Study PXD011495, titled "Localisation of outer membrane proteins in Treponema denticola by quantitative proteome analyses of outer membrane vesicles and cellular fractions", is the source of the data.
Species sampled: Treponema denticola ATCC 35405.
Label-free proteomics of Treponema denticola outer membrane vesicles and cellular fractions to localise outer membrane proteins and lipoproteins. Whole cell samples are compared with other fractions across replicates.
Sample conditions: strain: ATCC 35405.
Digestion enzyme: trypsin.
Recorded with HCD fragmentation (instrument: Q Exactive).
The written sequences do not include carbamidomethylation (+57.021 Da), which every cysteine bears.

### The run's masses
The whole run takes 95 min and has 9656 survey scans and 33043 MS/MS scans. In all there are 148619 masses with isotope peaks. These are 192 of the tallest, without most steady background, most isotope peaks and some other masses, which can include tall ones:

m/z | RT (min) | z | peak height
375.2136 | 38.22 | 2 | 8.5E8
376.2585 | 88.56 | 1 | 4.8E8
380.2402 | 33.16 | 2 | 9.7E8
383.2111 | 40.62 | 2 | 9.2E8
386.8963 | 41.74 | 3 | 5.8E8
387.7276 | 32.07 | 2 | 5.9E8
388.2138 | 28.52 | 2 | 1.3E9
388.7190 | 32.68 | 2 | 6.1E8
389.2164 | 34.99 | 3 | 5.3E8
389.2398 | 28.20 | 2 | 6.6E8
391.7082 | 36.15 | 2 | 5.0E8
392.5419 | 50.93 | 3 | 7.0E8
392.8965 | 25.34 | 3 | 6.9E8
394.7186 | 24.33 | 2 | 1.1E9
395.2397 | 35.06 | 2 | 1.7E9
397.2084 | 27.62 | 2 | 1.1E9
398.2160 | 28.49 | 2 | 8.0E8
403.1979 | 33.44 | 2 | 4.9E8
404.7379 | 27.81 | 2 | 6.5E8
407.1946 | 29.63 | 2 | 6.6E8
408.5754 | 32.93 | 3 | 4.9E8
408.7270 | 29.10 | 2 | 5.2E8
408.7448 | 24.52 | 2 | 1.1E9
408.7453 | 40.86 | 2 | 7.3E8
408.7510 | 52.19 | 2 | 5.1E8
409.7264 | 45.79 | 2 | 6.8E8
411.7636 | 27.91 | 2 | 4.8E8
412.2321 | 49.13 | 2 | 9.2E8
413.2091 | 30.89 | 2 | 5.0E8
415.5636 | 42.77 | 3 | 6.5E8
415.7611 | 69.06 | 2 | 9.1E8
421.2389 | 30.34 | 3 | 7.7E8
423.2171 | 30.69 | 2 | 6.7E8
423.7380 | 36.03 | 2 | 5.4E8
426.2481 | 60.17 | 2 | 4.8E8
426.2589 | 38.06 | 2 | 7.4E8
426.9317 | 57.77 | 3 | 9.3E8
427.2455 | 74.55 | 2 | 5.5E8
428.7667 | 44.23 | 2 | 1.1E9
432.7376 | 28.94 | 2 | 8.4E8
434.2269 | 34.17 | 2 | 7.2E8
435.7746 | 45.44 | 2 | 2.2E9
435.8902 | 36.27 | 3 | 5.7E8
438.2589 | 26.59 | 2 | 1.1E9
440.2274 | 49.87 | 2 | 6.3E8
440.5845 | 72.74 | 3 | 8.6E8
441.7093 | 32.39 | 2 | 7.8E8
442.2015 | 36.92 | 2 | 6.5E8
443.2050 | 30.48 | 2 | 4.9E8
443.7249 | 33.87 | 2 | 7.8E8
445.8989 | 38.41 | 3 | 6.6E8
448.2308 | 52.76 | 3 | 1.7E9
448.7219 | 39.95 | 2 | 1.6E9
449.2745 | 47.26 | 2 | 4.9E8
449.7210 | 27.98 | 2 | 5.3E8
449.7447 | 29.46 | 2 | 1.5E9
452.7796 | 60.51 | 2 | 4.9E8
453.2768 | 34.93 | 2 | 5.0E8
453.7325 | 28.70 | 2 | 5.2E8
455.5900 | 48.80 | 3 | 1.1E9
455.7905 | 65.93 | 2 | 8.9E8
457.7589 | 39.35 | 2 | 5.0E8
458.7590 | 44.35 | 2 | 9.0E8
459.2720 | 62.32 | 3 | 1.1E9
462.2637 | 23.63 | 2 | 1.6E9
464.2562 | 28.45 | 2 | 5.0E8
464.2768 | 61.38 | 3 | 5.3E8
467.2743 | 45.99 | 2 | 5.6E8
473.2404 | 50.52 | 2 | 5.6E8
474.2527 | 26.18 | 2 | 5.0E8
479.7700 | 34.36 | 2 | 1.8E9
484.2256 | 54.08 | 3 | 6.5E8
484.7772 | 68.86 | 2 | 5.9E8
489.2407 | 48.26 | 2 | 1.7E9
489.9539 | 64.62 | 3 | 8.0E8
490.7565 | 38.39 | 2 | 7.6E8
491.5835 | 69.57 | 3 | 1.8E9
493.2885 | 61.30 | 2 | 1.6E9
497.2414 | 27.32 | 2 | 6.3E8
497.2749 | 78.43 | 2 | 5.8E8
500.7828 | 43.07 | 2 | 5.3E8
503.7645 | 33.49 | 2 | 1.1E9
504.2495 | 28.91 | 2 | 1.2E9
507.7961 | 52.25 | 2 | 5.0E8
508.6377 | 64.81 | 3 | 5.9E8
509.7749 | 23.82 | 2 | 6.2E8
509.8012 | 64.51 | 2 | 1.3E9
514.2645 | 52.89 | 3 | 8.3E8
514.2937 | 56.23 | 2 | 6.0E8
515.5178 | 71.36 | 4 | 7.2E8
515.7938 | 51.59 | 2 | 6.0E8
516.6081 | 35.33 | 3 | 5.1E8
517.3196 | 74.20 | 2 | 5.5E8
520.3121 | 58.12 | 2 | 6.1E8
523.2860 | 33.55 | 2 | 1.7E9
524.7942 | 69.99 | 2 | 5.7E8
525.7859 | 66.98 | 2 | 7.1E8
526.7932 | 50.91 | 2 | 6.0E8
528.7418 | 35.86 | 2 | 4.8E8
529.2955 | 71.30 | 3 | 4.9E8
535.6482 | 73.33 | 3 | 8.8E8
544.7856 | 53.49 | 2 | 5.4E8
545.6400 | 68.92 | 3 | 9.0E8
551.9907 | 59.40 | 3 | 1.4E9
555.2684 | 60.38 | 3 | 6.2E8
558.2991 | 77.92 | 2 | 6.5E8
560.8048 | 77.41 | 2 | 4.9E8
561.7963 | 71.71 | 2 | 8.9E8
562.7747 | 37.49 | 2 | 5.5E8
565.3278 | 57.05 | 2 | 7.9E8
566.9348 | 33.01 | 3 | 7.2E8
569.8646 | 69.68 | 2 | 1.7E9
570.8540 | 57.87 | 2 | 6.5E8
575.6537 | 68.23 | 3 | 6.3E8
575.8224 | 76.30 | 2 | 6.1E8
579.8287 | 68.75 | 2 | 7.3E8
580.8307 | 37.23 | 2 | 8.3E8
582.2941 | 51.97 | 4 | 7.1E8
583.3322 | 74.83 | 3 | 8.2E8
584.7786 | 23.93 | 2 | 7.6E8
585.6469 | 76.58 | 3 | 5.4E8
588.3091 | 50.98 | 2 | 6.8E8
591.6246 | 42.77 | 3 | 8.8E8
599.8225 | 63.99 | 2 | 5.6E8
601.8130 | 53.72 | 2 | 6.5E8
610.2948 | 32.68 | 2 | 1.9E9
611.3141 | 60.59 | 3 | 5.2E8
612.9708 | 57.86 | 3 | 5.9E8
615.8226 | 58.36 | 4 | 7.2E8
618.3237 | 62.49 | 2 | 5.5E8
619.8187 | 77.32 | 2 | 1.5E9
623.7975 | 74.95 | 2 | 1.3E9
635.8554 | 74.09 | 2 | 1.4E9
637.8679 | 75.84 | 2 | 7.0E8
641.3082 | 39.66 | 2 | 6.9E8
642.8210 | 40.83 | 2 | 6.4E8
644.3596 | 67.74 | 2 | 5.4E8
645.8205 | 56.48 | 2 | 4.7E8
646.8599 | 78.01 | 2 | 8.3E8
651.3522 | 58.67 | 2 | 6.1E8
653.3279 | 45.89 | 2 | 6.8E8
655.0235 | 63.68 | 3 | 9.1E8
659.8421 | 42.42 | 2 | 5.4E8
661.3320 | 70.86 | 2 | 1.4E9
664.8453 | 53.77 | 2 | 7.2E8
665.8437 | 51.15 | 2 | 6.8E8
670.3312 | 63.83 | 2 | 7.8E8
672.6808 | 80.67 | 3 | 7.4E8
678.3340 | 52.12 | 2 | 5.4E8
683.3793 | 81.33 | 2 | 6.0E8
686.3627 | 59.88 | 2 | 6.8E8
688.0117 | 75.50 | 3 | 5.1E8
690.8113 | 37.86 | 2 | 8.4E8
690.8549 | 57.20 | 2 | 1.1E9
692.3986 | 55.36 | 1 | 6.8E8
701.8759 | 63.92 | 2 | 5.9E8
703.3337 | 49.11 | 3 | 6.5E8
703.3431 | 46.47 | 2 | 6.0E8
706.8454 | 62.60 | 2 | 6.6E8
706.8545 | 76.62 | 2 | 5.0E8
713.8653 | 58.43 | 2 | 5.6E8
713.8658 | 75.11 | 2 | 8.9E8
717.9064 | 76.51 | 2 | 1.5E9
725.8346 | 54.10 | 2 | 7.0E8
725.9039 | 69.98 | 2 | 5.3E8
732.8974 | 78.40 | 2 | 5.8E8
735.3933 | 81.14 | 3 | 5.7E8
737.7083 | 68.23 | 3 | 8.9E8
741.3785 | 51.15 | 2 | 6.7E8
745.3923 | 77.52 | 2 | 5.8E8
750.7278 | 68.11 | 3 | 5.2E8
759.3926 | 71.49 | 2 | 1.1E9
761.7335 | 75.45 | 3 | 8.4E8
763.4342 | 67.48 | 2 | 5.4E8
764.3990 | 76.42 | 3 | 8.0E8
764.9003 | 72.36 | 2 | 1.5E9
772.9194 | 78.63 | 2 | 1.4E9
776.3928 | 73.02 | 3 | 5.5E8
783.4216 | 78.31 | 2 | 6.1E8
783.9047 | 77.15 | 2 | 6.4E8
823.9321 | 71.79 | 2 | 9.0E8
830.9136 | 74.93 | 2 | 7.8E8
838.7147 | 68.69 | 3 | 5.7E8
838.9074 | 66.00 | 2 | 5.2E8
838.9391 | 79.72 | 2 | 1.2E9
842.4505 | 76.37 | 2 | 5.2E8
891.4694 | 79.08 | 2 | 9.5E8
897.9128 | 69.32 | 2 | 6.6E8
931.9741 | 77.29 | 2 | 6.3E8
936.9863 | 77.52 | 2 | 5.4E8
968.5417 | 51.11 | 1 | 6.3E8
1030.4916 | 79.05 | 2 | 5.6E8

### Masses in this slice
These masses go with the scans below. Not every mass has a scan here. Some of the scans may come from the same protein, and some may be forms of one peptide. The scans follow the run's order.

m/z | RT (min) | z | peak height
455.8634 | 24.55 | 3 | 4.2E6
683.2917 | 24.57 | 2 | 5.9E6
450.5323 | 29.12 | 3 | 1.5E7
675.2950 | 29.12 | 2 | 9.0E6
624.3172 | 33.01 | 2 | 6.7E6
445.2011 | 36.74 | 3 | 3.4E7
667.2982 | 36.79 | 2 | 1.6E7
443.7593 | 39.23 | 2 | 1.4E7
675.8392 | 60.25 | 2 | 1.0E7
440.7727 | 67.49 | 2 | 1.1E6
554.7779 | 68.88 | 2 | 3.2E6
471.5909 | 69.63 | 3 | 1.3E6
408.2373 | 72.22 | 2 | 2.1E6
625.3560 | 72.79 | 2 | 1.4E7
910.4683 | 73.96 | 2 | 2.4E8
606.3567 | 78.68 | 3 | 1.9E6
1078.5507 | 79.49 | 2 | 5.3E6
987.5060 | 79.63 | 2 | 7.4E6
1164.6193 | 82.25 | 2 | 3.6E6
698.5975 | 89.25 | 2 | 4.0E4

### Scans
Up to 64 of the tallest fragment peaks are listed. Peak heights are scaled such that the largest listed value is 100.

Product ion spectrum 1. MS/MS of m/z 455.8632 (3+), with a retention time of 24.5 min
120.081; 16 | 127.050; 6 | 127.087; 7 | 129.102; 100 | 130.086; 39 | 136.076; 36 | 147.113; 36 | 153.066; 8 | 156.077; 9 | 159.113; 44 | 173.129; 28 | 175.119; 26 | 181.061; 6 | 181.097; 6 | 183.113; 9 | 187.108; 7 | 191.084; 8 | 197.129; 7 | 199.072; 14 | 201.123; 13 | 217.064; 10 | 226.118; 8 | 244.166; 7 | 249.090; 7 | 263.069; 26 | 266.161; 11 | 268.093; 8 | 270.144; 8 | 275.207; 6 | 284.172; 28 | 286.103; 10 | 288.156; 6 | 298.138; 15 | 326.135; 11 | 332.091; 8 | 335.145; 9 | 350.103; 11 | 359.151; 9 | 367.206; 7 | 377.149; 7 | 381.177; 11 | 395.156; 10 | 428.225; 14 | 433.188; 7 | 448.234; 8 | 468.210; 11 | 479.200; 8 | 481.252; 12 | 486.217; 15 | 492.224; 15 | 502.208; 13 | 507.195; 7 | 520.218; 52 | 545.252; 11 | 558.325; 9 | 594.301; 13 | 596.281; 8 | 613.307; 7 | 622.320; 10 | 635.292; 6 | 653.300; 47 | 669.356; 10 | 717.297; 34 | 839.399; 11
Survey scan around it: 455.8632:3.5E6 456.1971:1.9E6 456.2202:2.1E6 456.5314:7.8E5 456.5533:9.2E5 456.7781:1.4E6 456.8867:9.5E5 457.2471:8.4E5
Top candidate: M[+15.9949]DSISVGDNM[+15.9949]HK (confident)
Annotated peaks: y1-H2O+ at 129.10; y1-NH3+ at 130.09; y1+ at 147.11; b2-CH4SO+ at 199.07; b2+ at 263.07; y2-H2O+ at 266.16; internal SIS-H2O at 270.14; y2+ at 284.17; b3-CH4SO+ at 286.10; internal SIS at 288.16; b3-H2O+ at 332.09; b3+ at 350.10; y6++ at 359.15; y3-CH4SO+ at 367.21; y4-CH4SO+ at 481.25; b5-CH4SO+ at 486.22; y4+ at 545.25; y5-CH4SO+ at 596.28; y6-CH4SO+ at 653.30; y6+ at 717.30; y8-CH4SO+ at 839.40

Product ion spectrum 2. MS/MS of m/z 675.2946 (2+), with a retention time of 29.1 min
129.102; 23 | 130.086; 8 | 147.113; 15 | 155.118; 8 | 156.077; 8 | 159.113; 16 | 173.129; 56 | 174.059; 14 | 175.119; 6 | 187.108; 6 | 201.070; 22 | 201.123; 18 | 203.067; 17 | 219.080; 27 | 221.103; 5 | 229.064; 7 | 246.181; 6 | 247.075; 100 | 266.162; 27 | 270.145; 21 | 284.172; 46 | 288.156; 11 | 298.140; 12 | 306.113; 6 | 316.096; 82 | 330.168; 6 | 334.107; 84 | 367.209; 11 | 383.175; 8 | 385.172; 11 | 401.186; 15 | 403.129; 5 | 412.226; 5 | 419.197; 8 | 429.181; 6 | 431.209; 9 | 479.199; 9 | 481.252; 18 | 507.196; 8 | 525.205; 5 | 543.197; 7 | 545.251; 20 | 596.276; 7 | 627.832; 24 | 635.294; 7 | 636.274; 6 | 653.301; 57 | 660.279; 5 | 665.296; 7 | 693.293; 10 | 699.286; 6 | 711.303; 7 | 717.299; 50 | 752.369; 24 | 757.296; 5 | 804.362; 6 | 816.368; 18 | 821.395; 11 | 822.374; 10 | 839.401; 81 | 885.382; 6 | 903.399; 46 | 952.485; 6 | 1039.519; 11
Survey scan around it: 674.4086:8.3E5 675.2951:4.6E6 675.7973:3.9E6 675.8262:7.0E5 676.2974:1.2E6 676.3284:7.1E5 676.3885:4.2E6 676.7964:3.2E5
Relative to scan 1, the neutral mass is about 15.99 Da lighter. Shared peaks include that scan's y1+, y2+, y4+ and y6+. Moved by the same mass: that scan's b2+ to 247.08, b3+ to 334.11.
Top candidate: MDSISVGDNM[+15.9949]HK (confident)
Annotated peaks: y1-H2O+ at 129.10; y1-NH3+ at 130.09; y1+ at 147.11; internal SV-CO at 159.11; internal SI-CO at 173.13; internal SV at 187.11; internal SI at 201.12; internal DS at 203.07; a2+ at 219.08; b2-H2O+ at 229.06; b2+ at 247.08; y2-H2O+ at 266.16; internal SIS-H2O at 270.15; y2+ at 284.17; internal SIS at 288.16; a3+ at 306.11; b3-H2O+ at 316.10; b3+ at 334.11; y3-CH4SO+ at 367.21; b4-H2O+ at 429.18; y3+ at 431.21; y4-CH4SO+ at 481.25; y4+ at 545.25; y5-CH4SO+ at 596.28; y6-CH4SO+ at 653.30; y5+ at 660.28; y6-H2O+ at 699.29; y6+ at 717.30; y7-CH4SO+ at 752.37; y7+ at 816.37; y8-CH4SO+ at 839.40; y8-H2O+ at 885.38; y8+ at 903.40; y9-CH4SO+ at 952.49; y10-CH4SO+ at 1039.52

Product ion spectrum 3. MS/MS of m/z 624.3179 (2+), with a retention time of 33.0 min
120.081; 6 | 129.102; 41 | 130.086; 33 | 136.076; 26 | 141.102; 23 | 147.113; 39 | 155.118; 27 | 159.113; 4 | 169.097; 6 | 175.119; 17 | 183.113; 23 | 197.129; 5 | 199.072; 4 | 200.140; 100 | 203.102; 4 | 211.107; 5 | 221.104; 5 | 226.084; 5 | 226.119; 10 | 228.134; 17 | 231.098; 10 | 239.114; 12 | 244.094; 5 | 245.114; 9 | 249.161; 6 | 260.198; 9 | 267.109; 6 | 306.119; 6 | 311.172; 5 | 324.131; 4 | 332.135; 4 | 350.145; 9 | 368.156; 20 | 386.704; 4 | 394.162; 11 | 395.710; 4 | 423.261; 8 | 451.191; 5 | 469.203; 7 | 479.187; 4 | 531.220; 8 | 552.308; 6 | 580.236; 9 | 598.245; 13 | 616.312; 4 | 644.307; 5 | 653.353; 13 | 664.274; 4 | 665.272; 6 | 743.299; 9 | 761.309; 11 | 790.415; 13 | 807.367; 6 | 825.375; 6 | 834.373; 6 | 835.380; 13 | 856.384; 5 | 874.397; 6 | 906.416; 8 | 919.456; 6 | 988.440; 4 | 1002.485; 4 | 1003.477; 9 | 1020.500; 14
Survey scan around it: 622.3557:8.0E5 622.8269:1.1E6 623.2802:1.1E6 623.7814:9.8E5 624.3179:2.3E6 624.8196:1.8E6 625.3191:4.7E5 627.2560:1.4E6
Top candidate: NITEHTEYIK (confident)
Annotated peaks: y1-H2O+ at 129.10; y1-NH3+ at 130.09; immonium Y at 136.08; y1+ at 147.11; a2+ at 200.14; internal TE-CO at 203.10; b2-NH3+ at 211.11; internal HT-H2O at 221.10; b2+ at 228.13; internal TE at 231.10; internal HT at 239.11; y2+ at 260.20; internal EH at 267.11; b3-H2O+ at 311.17; internal TEH-H2O at 350.15; internal TEH at 368.16; y6-H2O++ at 386.70; internal TEY at 394.16; y6++ at 395.71; y3+ at 423.26; internal TEHT at 469.20; internal HTEY at 531.22; y4+ at 552.31; y5+ at 653.35; y6+ at 790.42; b7-H2O+ at 807.37; b7+ at 825.38; y7+ at 919.46; b8+ at 988.44; y8-H2O+ at 1002.49; y8-NH3+ at 1003.48; y8+ at 1020.50

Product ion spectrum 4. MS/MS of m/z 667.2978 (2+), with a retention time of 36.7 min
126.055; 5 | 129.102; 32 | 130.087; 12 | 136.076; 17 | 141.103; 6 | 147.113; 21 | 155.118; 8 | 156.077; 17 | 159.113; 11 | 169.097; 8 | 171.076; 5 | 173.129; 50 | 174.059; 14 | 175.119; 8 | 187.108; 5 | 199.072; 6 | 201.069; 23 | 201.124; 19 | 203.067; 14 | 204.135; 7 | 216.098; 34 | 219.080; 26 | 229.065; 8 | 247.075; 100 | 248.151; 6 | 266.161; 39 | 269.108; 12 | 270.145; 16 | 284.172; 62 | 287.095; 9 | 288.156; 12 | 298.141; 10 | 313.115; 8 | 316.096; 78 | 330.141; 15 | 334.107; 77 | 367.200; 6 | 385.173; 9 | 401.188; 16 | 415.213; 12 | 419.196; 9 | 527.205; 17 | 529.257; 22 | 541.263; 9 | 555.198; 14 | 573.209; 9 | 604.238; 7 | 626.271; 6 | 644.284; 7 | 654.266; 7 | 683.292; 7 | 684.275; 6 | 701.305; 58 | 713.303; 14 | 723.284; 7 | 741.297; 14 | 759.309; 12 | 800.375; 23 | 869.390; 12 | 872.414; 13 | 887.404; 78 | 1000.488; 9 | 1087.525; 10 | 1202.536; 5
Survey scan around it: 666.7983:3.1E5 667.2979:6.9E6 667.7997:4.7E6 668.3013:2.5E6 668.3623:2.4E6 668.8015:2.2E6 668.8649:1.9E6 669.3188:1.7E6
Compared with scan 2, this peptide measures about 15.99 Da lighter. Recurring here: that scan's b2+, b3+, y1+ and y2+. Moved by the same mass: scan 2's y3+ to 415.21, y4+ to 529.26, y5+ to 644.28, y6+ to 701.31, y7+ to 800.38.
Top candidate: MDSISVGDNMHK (confident)
Annotated peaks: y1-H2O+ at 129.10; y1-NH3+ at 130.09; y1+ at 147.11; internal SV-CO at 159.11; internal SV-H2O at 169.10; internal SI-CO at 173.13; internal SV at 187.11; internal SI at 201.12; internal DS at 203.07; a2+ at 219.08; b2-H2O+ at 229.07; b2+ at 247.08; y2-H2O+ at 266.16; internal MH at 269.11; internal SIS-H2O at 270.15; y2+ at 284.17; internal SIS at 288.16; b3-H2O+ at 316.10; b3+ at 334.11; y3+ at 415.21; y4+ at 529.26; y5-H2O+ at 626.27; y5+ at 644.28; y6-H2O+ at 683.29; y6-NH3+ at 684.28; y6+ at 701.31; y7+ at 800.38; y8-H2O+ at 869.39; y8+ at 887.40; y9+ at 1000.49; y10+ at 1087.53

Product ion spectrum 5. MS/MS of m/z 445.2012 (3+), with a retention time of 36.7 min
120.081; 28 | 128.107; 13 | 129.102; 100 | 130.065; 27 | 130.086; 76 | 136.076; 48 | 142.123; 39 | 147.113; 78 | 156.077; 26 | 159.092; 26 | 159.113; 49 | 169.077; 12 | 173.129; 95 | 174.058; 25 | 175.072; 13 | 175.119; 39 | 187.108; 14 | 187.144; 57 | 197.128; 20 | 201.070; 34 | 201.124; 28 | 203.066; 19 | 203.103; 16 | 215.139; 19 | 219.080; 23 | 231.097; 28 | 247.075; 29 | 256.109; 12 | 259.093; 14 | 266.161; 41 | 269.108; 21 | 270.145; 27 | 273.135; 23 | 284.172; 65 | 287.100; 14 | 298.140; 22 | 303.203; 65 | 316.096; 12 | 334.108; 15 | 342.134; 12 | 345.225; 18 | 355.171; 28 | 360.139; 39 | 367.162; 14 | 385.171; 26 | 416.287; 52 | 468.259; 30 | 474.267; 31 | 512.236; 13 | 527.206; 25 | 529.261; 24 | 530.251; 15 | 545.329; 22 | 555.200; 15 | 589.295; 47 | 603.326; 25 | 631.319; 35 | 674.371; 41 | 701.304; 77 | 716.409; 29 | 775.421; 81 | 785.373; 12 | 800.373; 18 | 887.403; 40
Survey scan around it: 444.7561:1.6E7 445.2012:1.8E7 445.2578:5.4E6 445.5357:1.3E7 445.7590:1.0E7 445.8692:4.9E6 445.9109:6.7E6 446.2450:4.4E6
Same neutral mass as scan 4, in a different charge state and at about the same time. The peaks in common include scan 4's b2+, b3+, y1+, y2+, y4+, y6+, y7+ and y8+.
Top candidate: MDSISVGDNMHK (confident)
Annotated peaks: y1-H2O+ at 129.10; y1-NH3+ at 130.09; y1+ at 147.11; a2+ at 219.08; b2+ at 247.08; y2-H2O+ at 266.16; y2+ at 284.17; internal GDN at 287.10; b3-H2O+ at 316.10; b3+ at 334.11; y4+ at 529.26; y6+ at 701.30; y7+ at 800.37; y8+ at 887.40

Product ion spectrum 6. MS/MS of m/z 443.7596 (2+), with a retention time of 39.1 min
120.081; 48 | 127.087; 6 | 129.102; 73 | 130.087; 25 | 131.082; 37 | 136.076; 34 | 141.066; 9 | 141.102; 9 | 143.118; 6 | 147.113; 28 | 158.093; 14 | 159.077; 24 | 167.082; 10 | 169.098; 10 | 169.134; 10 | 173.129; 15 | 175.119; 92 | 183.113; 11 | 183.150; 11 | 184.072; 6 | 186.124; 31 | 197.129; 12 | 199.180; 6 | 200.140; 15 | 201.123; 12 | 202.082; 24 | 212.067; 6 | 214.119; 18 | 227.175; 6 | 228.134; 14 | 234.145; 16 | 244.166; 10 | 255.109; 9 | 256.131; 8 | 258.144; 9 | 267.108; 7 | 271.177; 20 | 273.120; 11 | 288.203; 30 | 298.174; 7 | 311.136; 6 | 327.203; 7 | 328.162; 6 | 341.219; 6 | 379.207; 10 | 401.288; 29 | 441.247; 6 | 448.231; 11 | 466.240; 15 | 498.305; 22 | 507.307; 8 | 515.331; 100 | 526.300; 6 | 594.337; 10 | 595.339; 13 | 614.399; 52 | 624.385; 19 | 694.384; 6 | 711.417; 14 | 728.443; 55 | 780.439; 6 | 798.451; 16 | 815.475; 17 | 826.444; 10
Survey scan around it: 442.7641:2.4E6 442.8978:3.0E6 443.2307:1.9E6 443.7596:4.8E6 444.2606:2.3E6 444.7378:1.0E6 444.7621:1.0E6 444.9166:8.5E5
Top candidate: ASNVNLLR (confident)
Annotated peaks: a2+ at 131.08; b2-H2O+ at 141.07; y1-NH3+ at 158.09; b2+ at 159.08; y1+ at 175.12; internal SN-H2O at 184.07; internal NV-CO at 186.12; internal LL-CO at 199.18; internal NL-CO at 200.14; internal SN at 202.08; internal NV at 214.12; internal LL at 227.18; internal NL at 228.13; b3-H2O+ at 255.11; y2-NH3+ at 271.18; b3+ at 273.12; y2+ at 288.20; internal VNL at 327.20; internal NVN at 328.16; internal NLL at 341.22; y3+ at 401.29; internal NVNL at 441.25; y4-NH3+ at 498.31; y4+ at 515.33; y5+ at 614.40; b7-H2O+ at 694.38; y6-NH3+ at 711.42; y6+ at 728.44; y7-NH3+ at 798.45; y7+ at 815.48

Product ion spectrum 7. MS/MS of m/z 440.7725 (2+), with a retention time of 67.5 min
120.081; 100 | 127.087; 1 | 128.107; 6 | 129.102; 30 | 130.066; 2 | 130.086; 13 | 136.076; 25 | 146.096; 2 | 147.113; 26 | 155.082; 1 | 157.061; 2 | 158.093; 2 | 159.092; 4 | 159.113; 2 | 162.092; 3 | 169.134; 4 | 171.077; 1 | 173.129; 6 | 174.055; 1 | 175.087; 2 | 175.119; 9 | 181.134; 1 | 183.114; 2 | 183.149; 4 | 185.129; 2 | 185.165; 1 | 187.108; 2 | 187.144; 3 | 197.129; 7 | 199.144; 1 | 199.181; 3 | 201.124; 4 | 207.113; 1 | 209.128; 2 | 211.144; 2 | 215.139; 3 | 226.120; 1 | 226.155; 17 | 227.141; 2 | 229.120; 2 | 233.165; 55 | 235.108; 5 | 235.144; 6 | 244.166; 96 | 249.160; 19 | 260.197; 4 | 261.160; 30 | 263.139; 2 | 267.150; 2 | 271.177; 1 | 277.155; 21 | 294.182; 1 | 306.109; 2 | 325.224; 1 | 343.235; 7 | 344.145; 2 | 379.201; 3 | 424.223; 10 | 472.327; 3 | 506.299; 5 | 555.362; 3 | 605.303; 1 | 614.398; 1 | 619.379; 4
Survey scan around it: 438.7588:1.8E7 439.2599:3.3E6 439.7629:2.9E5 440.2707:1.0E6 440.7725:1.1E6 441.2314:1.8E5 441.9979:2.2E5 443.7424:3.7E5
Top candidate: LFIYVPK picked at isotope +1 (confident)
Annotated peaks: immonium F at 120.08; y1-H2O+ at 129.10; y1-NH3+ at 130.09; immonium Y at 136.08; y1+ at 147.11; internal VP-CO at 169.13; internal VP at 197.13; y2-H2O+ at 226.16; y2-NH3+ at 227.14; a2+ at 233.17; internal YV-CO at 235.14; y2+ at 244.17; internal IY-CO at 249.16; b2+ at 261.16; internal YV at 263.14; internal IY at 277.16; y3-H2O+ at 325.22; y3+ at 343.24; internal FIY at 424.22; y4+ at 506.30; y5+ at 619.38

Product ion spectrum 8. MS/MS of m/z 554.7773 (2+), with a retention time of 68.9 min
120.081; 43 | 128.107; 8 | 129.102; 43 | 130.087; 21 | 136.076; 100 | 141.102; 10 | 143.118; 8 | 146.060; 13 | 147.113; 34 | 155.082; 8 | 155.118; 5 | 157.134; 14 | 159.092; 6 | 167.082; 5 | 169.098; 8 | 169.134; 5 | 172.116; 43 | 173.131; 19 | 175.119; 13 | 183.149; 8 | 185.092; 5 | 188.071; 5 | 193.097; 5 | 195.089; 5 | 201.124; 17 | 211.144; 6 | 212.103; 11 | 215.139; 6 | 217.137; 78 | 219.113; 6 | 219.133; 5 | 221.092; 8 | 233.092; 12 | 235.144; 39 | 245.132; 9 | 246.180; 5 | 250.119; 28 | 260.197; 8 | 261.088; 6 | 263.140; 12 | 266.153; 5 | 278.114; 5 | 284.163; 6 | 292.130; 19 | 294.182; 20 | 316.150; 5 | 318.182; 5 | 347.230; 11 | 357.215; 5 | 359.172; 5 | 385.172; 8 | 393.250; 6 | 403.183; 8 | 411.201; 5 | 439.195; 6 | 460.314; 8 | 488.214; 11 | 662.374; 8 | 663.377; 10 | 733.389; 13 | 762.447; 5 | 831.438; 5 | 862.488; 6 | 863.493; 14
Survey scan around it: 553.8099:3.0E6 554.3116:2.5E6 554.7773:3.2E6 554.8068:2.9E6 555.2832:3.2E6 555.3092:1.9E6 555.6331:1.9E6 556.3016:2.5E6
Top candidate: NYGYAFVFK (confident)
Annotated peaks: immonium F at 120.08; y1-H2O+ at 129.10; y1-NH3+ at 130.09; immonium Y at 136.08; y1+ at 147.11; a2+ at 250.12; b2-NH3+ at 261.09; b2+ at 278.11; internal GYA at 292.13; y2+ at 294.18; internal AFV at 318.18; y3+ at 393.25; internal GYAF at 439.20; y7+ at 831.44
Probable co-eluting peptide: MITVSDLSLK (2+), giving b2+ at 245.13; y2+ at 260.20; y3+ at 347.23; y4+ at 460.31; y6+ at 662.37; y8+ at 862.49

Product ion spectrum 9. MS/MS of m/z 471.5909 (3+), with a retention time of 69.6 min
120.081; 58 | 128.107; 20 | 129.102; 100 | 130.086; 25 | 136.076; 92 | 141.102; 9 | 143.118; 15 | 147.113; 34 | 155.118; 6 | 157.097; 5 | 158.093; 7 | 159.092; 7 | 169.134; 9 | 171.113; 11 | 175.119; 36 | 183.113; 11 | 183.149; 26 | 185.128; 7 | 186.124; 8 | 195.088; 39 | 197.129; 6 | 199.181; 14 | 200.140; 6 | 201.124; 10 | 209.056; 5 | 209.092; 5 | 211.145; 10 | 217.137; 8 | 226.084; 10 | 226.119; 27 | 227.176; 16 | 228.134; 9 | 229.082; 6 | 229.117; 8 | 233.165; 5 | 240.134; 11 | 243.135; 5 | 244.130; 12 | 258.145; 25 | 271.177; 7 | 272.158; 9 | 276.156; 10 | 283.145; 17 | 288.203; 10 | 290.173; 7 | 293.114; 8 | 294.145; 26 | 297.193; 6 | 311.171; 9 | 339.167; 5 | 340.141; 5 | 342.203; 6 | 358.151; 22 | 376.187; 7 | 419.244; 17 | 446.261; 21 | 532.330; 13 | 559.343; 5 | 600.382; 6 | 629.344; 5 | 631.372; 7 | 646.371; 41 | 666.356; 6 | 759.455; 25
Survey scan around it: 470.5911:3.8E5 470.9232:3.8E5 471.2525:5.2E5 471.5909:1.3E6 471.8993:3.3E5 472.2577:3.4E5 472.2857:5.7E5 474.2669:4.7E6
Top candidate: GKYEFDLIGLEK picked at isotope +1 (likely)
Annotated peaks: immonium F at 120.08; y1-H2O+ at 129.10; y1-NH3+ at 130.09; immonium Y at 136.08; y1+ at 147.11; b2+ at 186.12; y2-H2O+ at 258.15; y2+ at 276.16; internal DLI at 342.20; internal FDL at 376.19; y4+ at 446.26; y5+ at 559.34

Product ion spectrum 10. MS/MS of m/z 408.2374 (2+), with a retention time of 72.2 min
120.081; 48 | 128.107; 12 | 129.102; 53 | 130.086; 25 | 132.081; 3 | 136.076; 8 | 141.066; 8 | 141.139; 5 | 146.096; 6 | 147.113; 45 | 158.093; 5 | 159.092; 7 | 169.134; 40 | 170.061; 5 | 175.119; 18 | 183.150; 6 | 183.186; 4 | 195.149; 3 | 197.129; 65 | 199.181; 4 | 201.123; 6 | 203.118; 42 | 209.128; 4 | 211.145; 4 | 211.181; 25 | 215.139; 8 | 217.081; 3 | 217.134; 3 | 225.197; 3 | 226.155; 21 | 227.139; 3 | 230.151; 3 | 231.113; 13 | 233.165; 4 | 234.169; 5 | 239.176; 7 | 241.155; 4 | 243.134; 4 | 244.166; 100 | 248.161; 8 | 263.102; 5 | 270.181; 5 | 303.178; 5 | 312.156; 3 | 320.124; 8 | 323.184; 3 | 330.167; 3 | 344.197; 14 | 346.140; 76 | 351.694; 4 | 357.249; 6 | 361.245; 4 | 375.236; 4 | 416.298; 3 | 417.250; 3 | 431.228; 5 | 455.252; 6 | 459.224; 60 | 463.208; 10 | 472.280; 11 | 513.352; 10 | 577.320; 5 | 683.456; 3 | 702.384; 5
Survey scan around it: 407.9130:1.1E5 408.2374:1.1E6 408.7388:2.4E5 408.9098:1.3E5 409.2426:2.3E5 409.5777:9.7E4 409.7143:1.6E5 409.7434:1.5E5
Top candidate: unassigned

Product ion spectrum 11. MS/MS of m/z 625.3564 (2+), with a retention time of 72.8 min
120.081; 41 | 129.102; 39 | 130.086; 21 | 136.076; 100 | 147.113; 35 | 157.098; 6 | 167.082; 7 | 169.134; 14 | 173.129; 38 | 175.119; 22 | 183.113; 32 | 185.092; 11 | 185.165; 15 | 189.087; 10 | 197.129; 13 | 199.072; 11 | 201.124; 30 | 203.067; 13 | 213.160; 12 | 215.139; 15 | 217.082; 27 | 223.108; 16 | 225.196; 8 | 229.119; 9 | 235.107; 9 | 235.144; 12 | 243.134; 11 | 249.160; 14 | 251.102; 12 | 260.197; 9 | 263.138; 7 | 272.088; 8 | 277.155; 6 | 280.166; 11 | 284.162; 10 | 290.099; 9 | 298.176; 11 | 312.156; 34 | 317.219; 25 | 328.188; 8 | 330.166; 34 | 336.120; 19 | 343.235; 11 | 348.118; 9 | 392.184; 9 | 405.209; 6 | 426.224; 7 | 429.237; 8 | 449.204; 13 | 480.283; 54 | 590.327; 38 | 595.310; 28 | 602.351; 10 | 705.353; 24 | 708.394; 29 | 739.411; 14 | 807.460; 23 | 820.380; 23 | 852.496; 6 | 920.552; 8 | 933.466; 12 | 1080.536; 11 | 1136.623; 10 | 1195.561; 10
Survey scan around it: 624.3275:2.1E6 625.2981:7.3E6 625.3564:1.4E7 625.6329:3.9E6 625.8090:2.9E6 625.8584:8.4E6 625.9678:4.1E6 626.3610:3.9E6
Top candidate: ISELVIDYGLK (confident)
Annotated peaks: y1-H2O+ at 129.10; y1-NH3+ at 130.09; immonium Y at 136.08; y1+ at 147.11; a2+ at 173.13; b2-H2O+ at 183.11; internal LV-CO at 185.17; internal SE-CO at 189.09; internal SE-H2O at 199.07; b2+ at 201.12; internal LV at 213.16; internal EL-CO at 215.14; internal SE at 217.08; internal ID at 229.12; internal EL at 243.13; y2+ at 260.20; b3-H2O+ at 312.16; y3+ at 317.22; internal VID at 328.19; b3+ at 330.17; internal DYG at 336.12; internal IDY at 392.18; internal SELV at 429.24; internal IDYG at 449.20; y4+ at 480.28; y5+ at 595.31; y6+ at 708.39; y7+ at 807.46; y8+ at 920.55; y10+ at 1136.62

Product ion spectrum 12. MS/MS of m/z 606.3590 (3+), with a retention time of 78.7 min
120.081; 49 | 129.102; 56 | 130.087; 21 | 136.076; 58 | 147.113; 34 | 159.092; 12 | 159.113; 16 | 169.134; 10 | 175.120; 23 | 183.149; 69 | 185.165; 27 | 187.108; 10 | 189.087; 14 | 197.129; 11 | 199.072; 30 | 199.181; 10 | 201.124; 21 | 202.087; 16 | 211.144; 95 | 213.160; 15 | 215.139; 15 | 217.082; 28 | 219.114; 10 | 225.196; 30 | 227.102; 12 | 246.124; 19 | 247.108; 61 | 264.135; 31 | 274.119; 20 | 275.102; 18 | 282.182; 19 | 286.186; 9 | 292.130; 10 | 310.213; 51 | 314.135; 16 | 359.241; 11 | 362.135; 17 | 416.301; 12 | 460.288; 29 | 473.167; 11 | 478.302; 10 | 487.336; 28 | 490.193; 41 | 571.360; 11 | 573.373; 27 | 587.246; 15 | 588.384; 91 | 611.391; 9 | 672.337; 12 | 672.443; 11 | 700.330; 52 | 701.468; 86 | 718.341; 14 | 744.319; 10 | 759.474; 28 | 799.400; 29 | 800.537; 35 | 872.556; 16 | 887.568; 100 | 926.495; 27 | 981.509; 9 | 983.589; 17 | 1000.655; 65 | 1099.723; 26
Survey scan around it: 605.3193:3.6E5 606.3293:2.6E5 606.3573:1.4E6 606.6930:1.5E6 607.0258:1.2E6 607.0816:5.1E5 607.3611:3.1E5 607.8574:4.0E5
Top candidate: QYSEPLVLSVITALRK (confident)
Annotated peaks: y1-H2O+ at 129.10; y1-NH3+ at 130.09; immonium Y at 136.08; y1+ at 147.11; internal SV-CO at 159.11; internal PL-CO at 183.15; internal LV-CO at 185.17; internal SV at 187.11; internal SE-CO at 189.09; internal IT-H2O at 197.13; internal SE-H2O at 199.07; internal LS at 201.12; internal PL at 211.14; internal LV at 213.16; internal IT at 215.14; internal SE at 217.08; internal EP at 227.10; a2+ at 264.14; b2-H2O+ at 274.12; b2-NH3+ at 275.10; y2-NH3+ at 286.19; b2+ at 292.13; internal PLV at 310.21; internal SEP at 314.14; b3-NH3+ at 362.14; y3+ at 416.30; y4+ at 487.34; b4-H2O+ at 490.19; y5-NH3+ at 571.36; b5-H2O+ at 587.25; y5+ at 588.38; b6-H2O+ at 700.33; y6+ at 701.47; b6+ at 718.34; b7-H2O+ at 799.40; y7+ at 800.54; y8+ at 887.57; y9+ at 1000.66; y10+ at 1099.72

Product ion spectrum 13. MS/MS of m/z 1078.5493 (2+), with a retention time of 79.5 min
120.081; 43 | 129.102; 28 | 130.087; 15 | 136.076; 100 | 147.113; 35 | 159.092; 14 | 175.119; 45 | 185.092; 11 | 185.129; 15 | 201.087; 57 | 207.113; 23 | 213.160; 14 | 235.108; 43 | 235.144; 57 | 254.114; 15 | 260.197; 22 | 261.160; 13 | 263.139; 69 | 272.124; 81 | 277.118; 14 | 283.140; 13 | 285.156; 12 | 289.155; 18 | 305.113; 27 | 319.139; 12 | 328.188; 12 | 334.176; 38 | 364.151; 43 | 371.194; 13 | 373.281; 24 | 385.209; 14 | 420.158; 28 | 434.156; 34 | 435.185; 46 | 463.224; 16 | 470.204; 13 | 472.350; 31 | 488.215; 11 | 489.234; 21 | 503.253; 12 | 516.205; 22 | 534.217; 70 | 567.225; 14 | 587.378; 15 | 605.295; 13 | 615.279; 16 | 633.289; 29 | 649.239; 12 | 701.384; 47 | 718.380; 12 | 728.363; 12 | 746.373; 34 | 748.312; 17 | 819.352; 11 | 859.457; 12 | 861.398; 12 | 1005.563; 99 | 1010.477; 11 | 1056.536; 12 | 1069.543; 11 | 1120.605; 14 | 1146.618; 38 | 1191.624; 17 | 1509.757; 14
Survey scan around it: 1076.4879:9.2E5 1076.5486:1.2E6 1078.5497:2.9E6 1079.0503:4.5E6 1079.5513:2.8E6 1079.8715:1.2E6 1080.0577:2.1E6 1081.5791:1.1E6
Top candidate: VYAEALGNFADPSSFDVLIK (confident)
Annotated peaks: immonium F at 120.08; y1-H2O+ at 129.10; y1-NH3+ at 130.09; immonium Y at 136.08; y1+ at 147.11; a2+ at 235.14; internal AEA-H2O at 254.11; y2+ at 260.20; b2+ at 263.14; internal AEA at 272.12; internal LGN at 285.16; internal GNF at 319.14; internal DVL at 328.19; b3+ at 334.18; internal YAE at 364.15; internal EALG at 371.19; y3+ at 373.28; internal AEAL at 385.21; internal YAEA at 435.19; b4+ at 463.22; y4+ at 472.35; internal PSSFD at 534.22; y5+ at 587.38; internal PSSFDV at 633.29; y14-H2O++ at 746.37; y9+ at 1005.56; p-H2O++ at 1069.54; y11+ at 1191.62; y14+ at 1509.76

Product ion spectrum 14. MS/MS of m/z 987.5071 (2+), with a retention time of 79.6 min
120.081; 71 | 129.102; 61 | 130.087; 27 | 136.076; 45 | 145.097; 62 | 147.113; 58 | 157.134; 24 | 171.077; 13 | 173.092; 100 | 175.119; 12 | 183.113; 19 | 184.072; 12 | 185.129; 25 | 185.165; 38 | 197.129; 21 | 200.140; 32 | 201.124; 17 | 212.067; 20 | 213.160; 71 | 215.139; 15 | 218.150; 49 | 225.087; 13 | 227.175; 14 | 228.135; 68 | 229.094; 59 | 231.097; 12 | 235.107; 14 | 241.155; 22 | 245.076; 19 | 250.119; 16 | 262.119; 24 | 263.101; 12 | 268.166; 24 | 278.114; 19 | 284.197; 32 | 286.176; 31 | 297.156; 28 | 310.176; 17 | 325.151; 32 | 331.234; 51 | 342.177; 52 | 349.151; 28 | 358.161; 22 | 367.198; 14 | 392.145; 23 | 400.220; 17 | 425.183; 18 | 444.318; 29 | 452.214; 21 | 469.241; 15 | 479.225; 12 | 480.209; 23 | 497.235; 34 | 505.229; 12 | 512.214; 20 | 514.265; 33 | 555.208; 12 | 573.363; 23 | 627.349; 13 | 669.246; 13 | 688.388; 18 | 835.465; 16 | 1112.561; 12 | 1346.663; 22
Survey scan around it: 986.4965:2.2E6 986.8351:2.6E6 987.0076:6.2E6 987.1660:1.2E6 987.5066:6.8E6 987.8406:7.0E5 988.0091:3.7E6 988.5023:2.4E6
Top candidate: TALNNISFNYFDEILAK picked at isotope +1 (confident)
Annotated peaks: immonium F at 120.08; y1-H2O+ at 129.10; y1-NH3+ at 130.09; immonium Y at 136.08; a2+ at 145.10; y1+ at 147.11; internal AL-CO at 157.13; b2+ at 173.09; internal AL at 185.13; y2-H2O+ at 200.14; y2-NH3+ at 201.12; y2+ at 218.15; internal IL at 227.18; internal LN at 228.14; internal NN at 229.09; internal SF at 235.11; internal DE at 245.08; internal NY-CO at 250.12; internal FN at 262.12; internal FD at 263.10; b3-H2O+ at 268.17; internal NY at 278.11; b3+ at 286.18; y3+ at 331.23; internal LNN at 342.18; internal SFN at 349.15; internal DEI at 358.16; internal FDE at 392.15; b4+ at 400.22; internal FNY at 425.18; y4+ at 444.32; b5-NH3+ at 497.24; internal FDEI at 505.23; internal SFNY at 512.21; b5+ at 514.27; internal YFDE at 555.21; y5+ at 573.36; b6+ at 627.35; y6+ at 688.39; y7+ at 835.47; y9+ at 1112.56; y11+ at 1346.66

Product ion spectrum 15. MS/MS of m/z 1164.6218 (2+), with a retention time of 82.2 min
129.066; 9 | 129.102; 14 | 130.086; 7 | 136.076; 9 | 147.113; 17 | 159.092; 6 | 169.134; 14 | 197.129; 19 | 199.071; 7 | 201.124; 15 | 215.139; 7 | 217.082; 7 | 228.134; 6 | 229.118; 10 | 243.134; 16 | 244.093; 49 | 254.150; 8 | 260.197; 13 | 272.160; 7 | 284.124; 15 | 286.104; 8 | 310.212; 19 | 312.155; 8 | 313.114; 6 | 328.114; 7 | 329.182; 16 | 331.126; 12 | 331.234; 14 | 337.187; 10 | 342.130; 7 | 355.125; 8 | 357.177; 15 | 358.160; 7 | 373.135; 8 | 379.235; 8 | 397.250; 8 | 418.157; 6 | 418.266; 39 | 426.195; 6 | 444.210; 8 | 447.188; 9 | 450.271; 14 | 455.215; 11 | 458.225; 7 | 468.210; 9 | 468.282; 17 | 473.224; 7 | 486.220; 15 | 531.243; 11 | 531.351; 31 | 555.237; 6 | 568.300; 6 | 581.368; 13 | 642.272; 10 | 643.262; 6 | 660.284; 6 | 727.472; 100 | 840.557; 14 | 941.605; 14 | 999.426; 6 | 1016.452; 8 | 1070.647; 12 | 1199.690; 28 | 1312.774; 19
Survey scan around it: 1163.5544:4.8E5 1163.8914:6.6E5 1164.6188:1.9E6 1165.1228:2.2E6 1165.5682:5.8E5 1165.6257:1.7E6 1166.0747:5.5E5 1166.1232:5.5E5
Top candidate: GADLESSENLIEETLPVLSALK (probable)
Annotated peaks: b2+ at 129.07; y1-H2O+ at 129.10; y1-NH3+ at 130.09; y1+ at 147.11; internal PV-CO at 169.13; internal PV at 197.13; internal ES-H2O at 199.07; internal LS at 201.12; internal TL at 215.14; internal ES at 217.08; internal NL at 228.13; internal DL at 229.12; internal LE at 243.13; b3+ at 244.09; internal LSA-H2O at 254.15; y2+ at 260.20; internal LSA at 272.16; internal LPV at 310.21; internal SEN-H2O at 313.11; a4+ at 329.18; internal SEN at 331.13; y3+ at 331.23; b4+ at 357.18; internal DLE at 358.16; internal SSEN at 418.16; y4+ at 418.27; internal SENL at 444.21; a5+ at 458.23; b5-H2O+ at 468.21; internal PVLSA at 468.28; internal IEET at 473.22; b5+ at 486.22; y5+ at 531.35; b6-H2O+ at 555.24; internal PVLSAL at 581.37; b7-H2O+ at 642.27; b7+ at 660.28; y7+ at 727.47; y8+ at 840.56; y9+ at 941.61; b10-NH3+ at 999.43; b10+ at 1016.45; y10+ at 1070.65; y11+ at 1199.69; y12+ at 1312.77

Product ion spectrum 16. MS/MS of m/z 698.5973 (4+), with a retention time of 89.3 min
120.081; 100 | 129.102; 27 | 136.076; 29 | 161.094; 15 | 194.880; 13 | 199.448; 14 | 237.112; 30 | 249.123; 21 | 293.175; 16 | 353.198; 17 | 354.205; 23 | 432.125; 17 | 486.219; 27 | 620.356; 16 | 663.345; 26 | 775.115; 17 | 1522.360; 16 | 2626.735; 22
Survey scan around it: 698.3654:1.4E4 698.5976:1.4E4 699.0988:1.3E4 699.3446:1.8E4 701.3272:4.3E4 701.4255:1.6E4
Top candidate: no reliable match

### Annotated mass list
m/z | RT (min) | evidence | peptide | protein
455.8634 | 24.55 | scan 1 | M[+15.9949]DSISVGDNM[+15.9949]HK | Lipoprotein (Q73Q18)
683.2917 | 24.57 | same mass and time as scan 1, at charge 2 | M[+15.9949]DSISVGDNM[+15.9949]HK | Lipoprotein (Q73Q18)
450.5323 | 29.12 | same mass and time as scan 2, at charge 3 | MDSISVGDNM[+15.9949]HK | Lipoprotein (Q73Q18)
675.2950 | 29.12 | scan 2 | MDSISVGDNM[+15.9949]HK | Lipoprotein (Q73Q18)
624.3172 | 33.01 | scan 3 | NITEHTEYIK | Uncharacterized protein (Q73Q89)
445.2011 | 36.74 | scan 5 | MDSISVGDNMHK | Lipoprotein (Q73Q18)
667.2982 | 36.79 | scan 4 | MDSISVGDNMHK | Lipoprotein (Q73Q18)
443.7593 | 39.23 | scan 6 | ASNVNLLR | HEAT repeat domain-containing protein (Q73N37)
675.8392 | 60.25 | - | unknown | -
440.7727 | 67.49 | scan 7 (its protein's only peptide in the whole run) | LFIYVPK picked at isotope +1 | Adhesin domain-containing protein (Q73KA3) (rests on one peptide)
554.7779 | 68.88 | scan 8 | NYGYAFVFK | Uncharacterized protein (Q73Q89)
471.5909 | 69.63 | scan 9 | GKYEFDLIGLEK picked at isotope +1 (uncertain) | Uncharacterized protein (Q73Q89), if the peptide is right
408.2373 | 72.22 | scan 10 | unknown | -
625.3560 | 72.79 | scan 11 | ISELVIDYGLK | HEAT repeat domain-containing protein (Q73N37)
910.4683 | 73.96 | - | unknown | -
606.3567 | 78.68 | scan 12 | QYSEPLVLSVITALRK | HEAT repeat domain-containing protein (Q73N37)
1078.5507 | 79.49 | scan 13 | VYAEALGNFADPSSFDVLIK | HEAT repeat domain-containing protein (Q73N37)
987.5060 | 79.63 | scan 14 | TALNNISFNYFDEILAK picked at isotope +1 | HEAT repeat domain-containing protein (Q73N37)
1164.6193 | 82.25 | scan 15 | GADLESSENLIEETLPVLSALK | HEAT repeat domain-containing protein (Q73N37)
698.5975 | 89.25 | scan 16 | unknown | -

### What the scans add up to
- Scans 3 and 8: 2 peptides of Uncharacterized protein (TDE_0554, Q73Q89). These scans cover residues 120-129 and 171-179 of its 209 residues. Scan 9 may belong here too.
- Scans 6, 11, 12, 13, 14 and 15: 6 peptides of HEAT repeat domain-containing protein (TDE_1319, Q73N37). These scans cover residues 152-179, 195-211, 241-251, 255-276 and 340-355 of its 390 residues.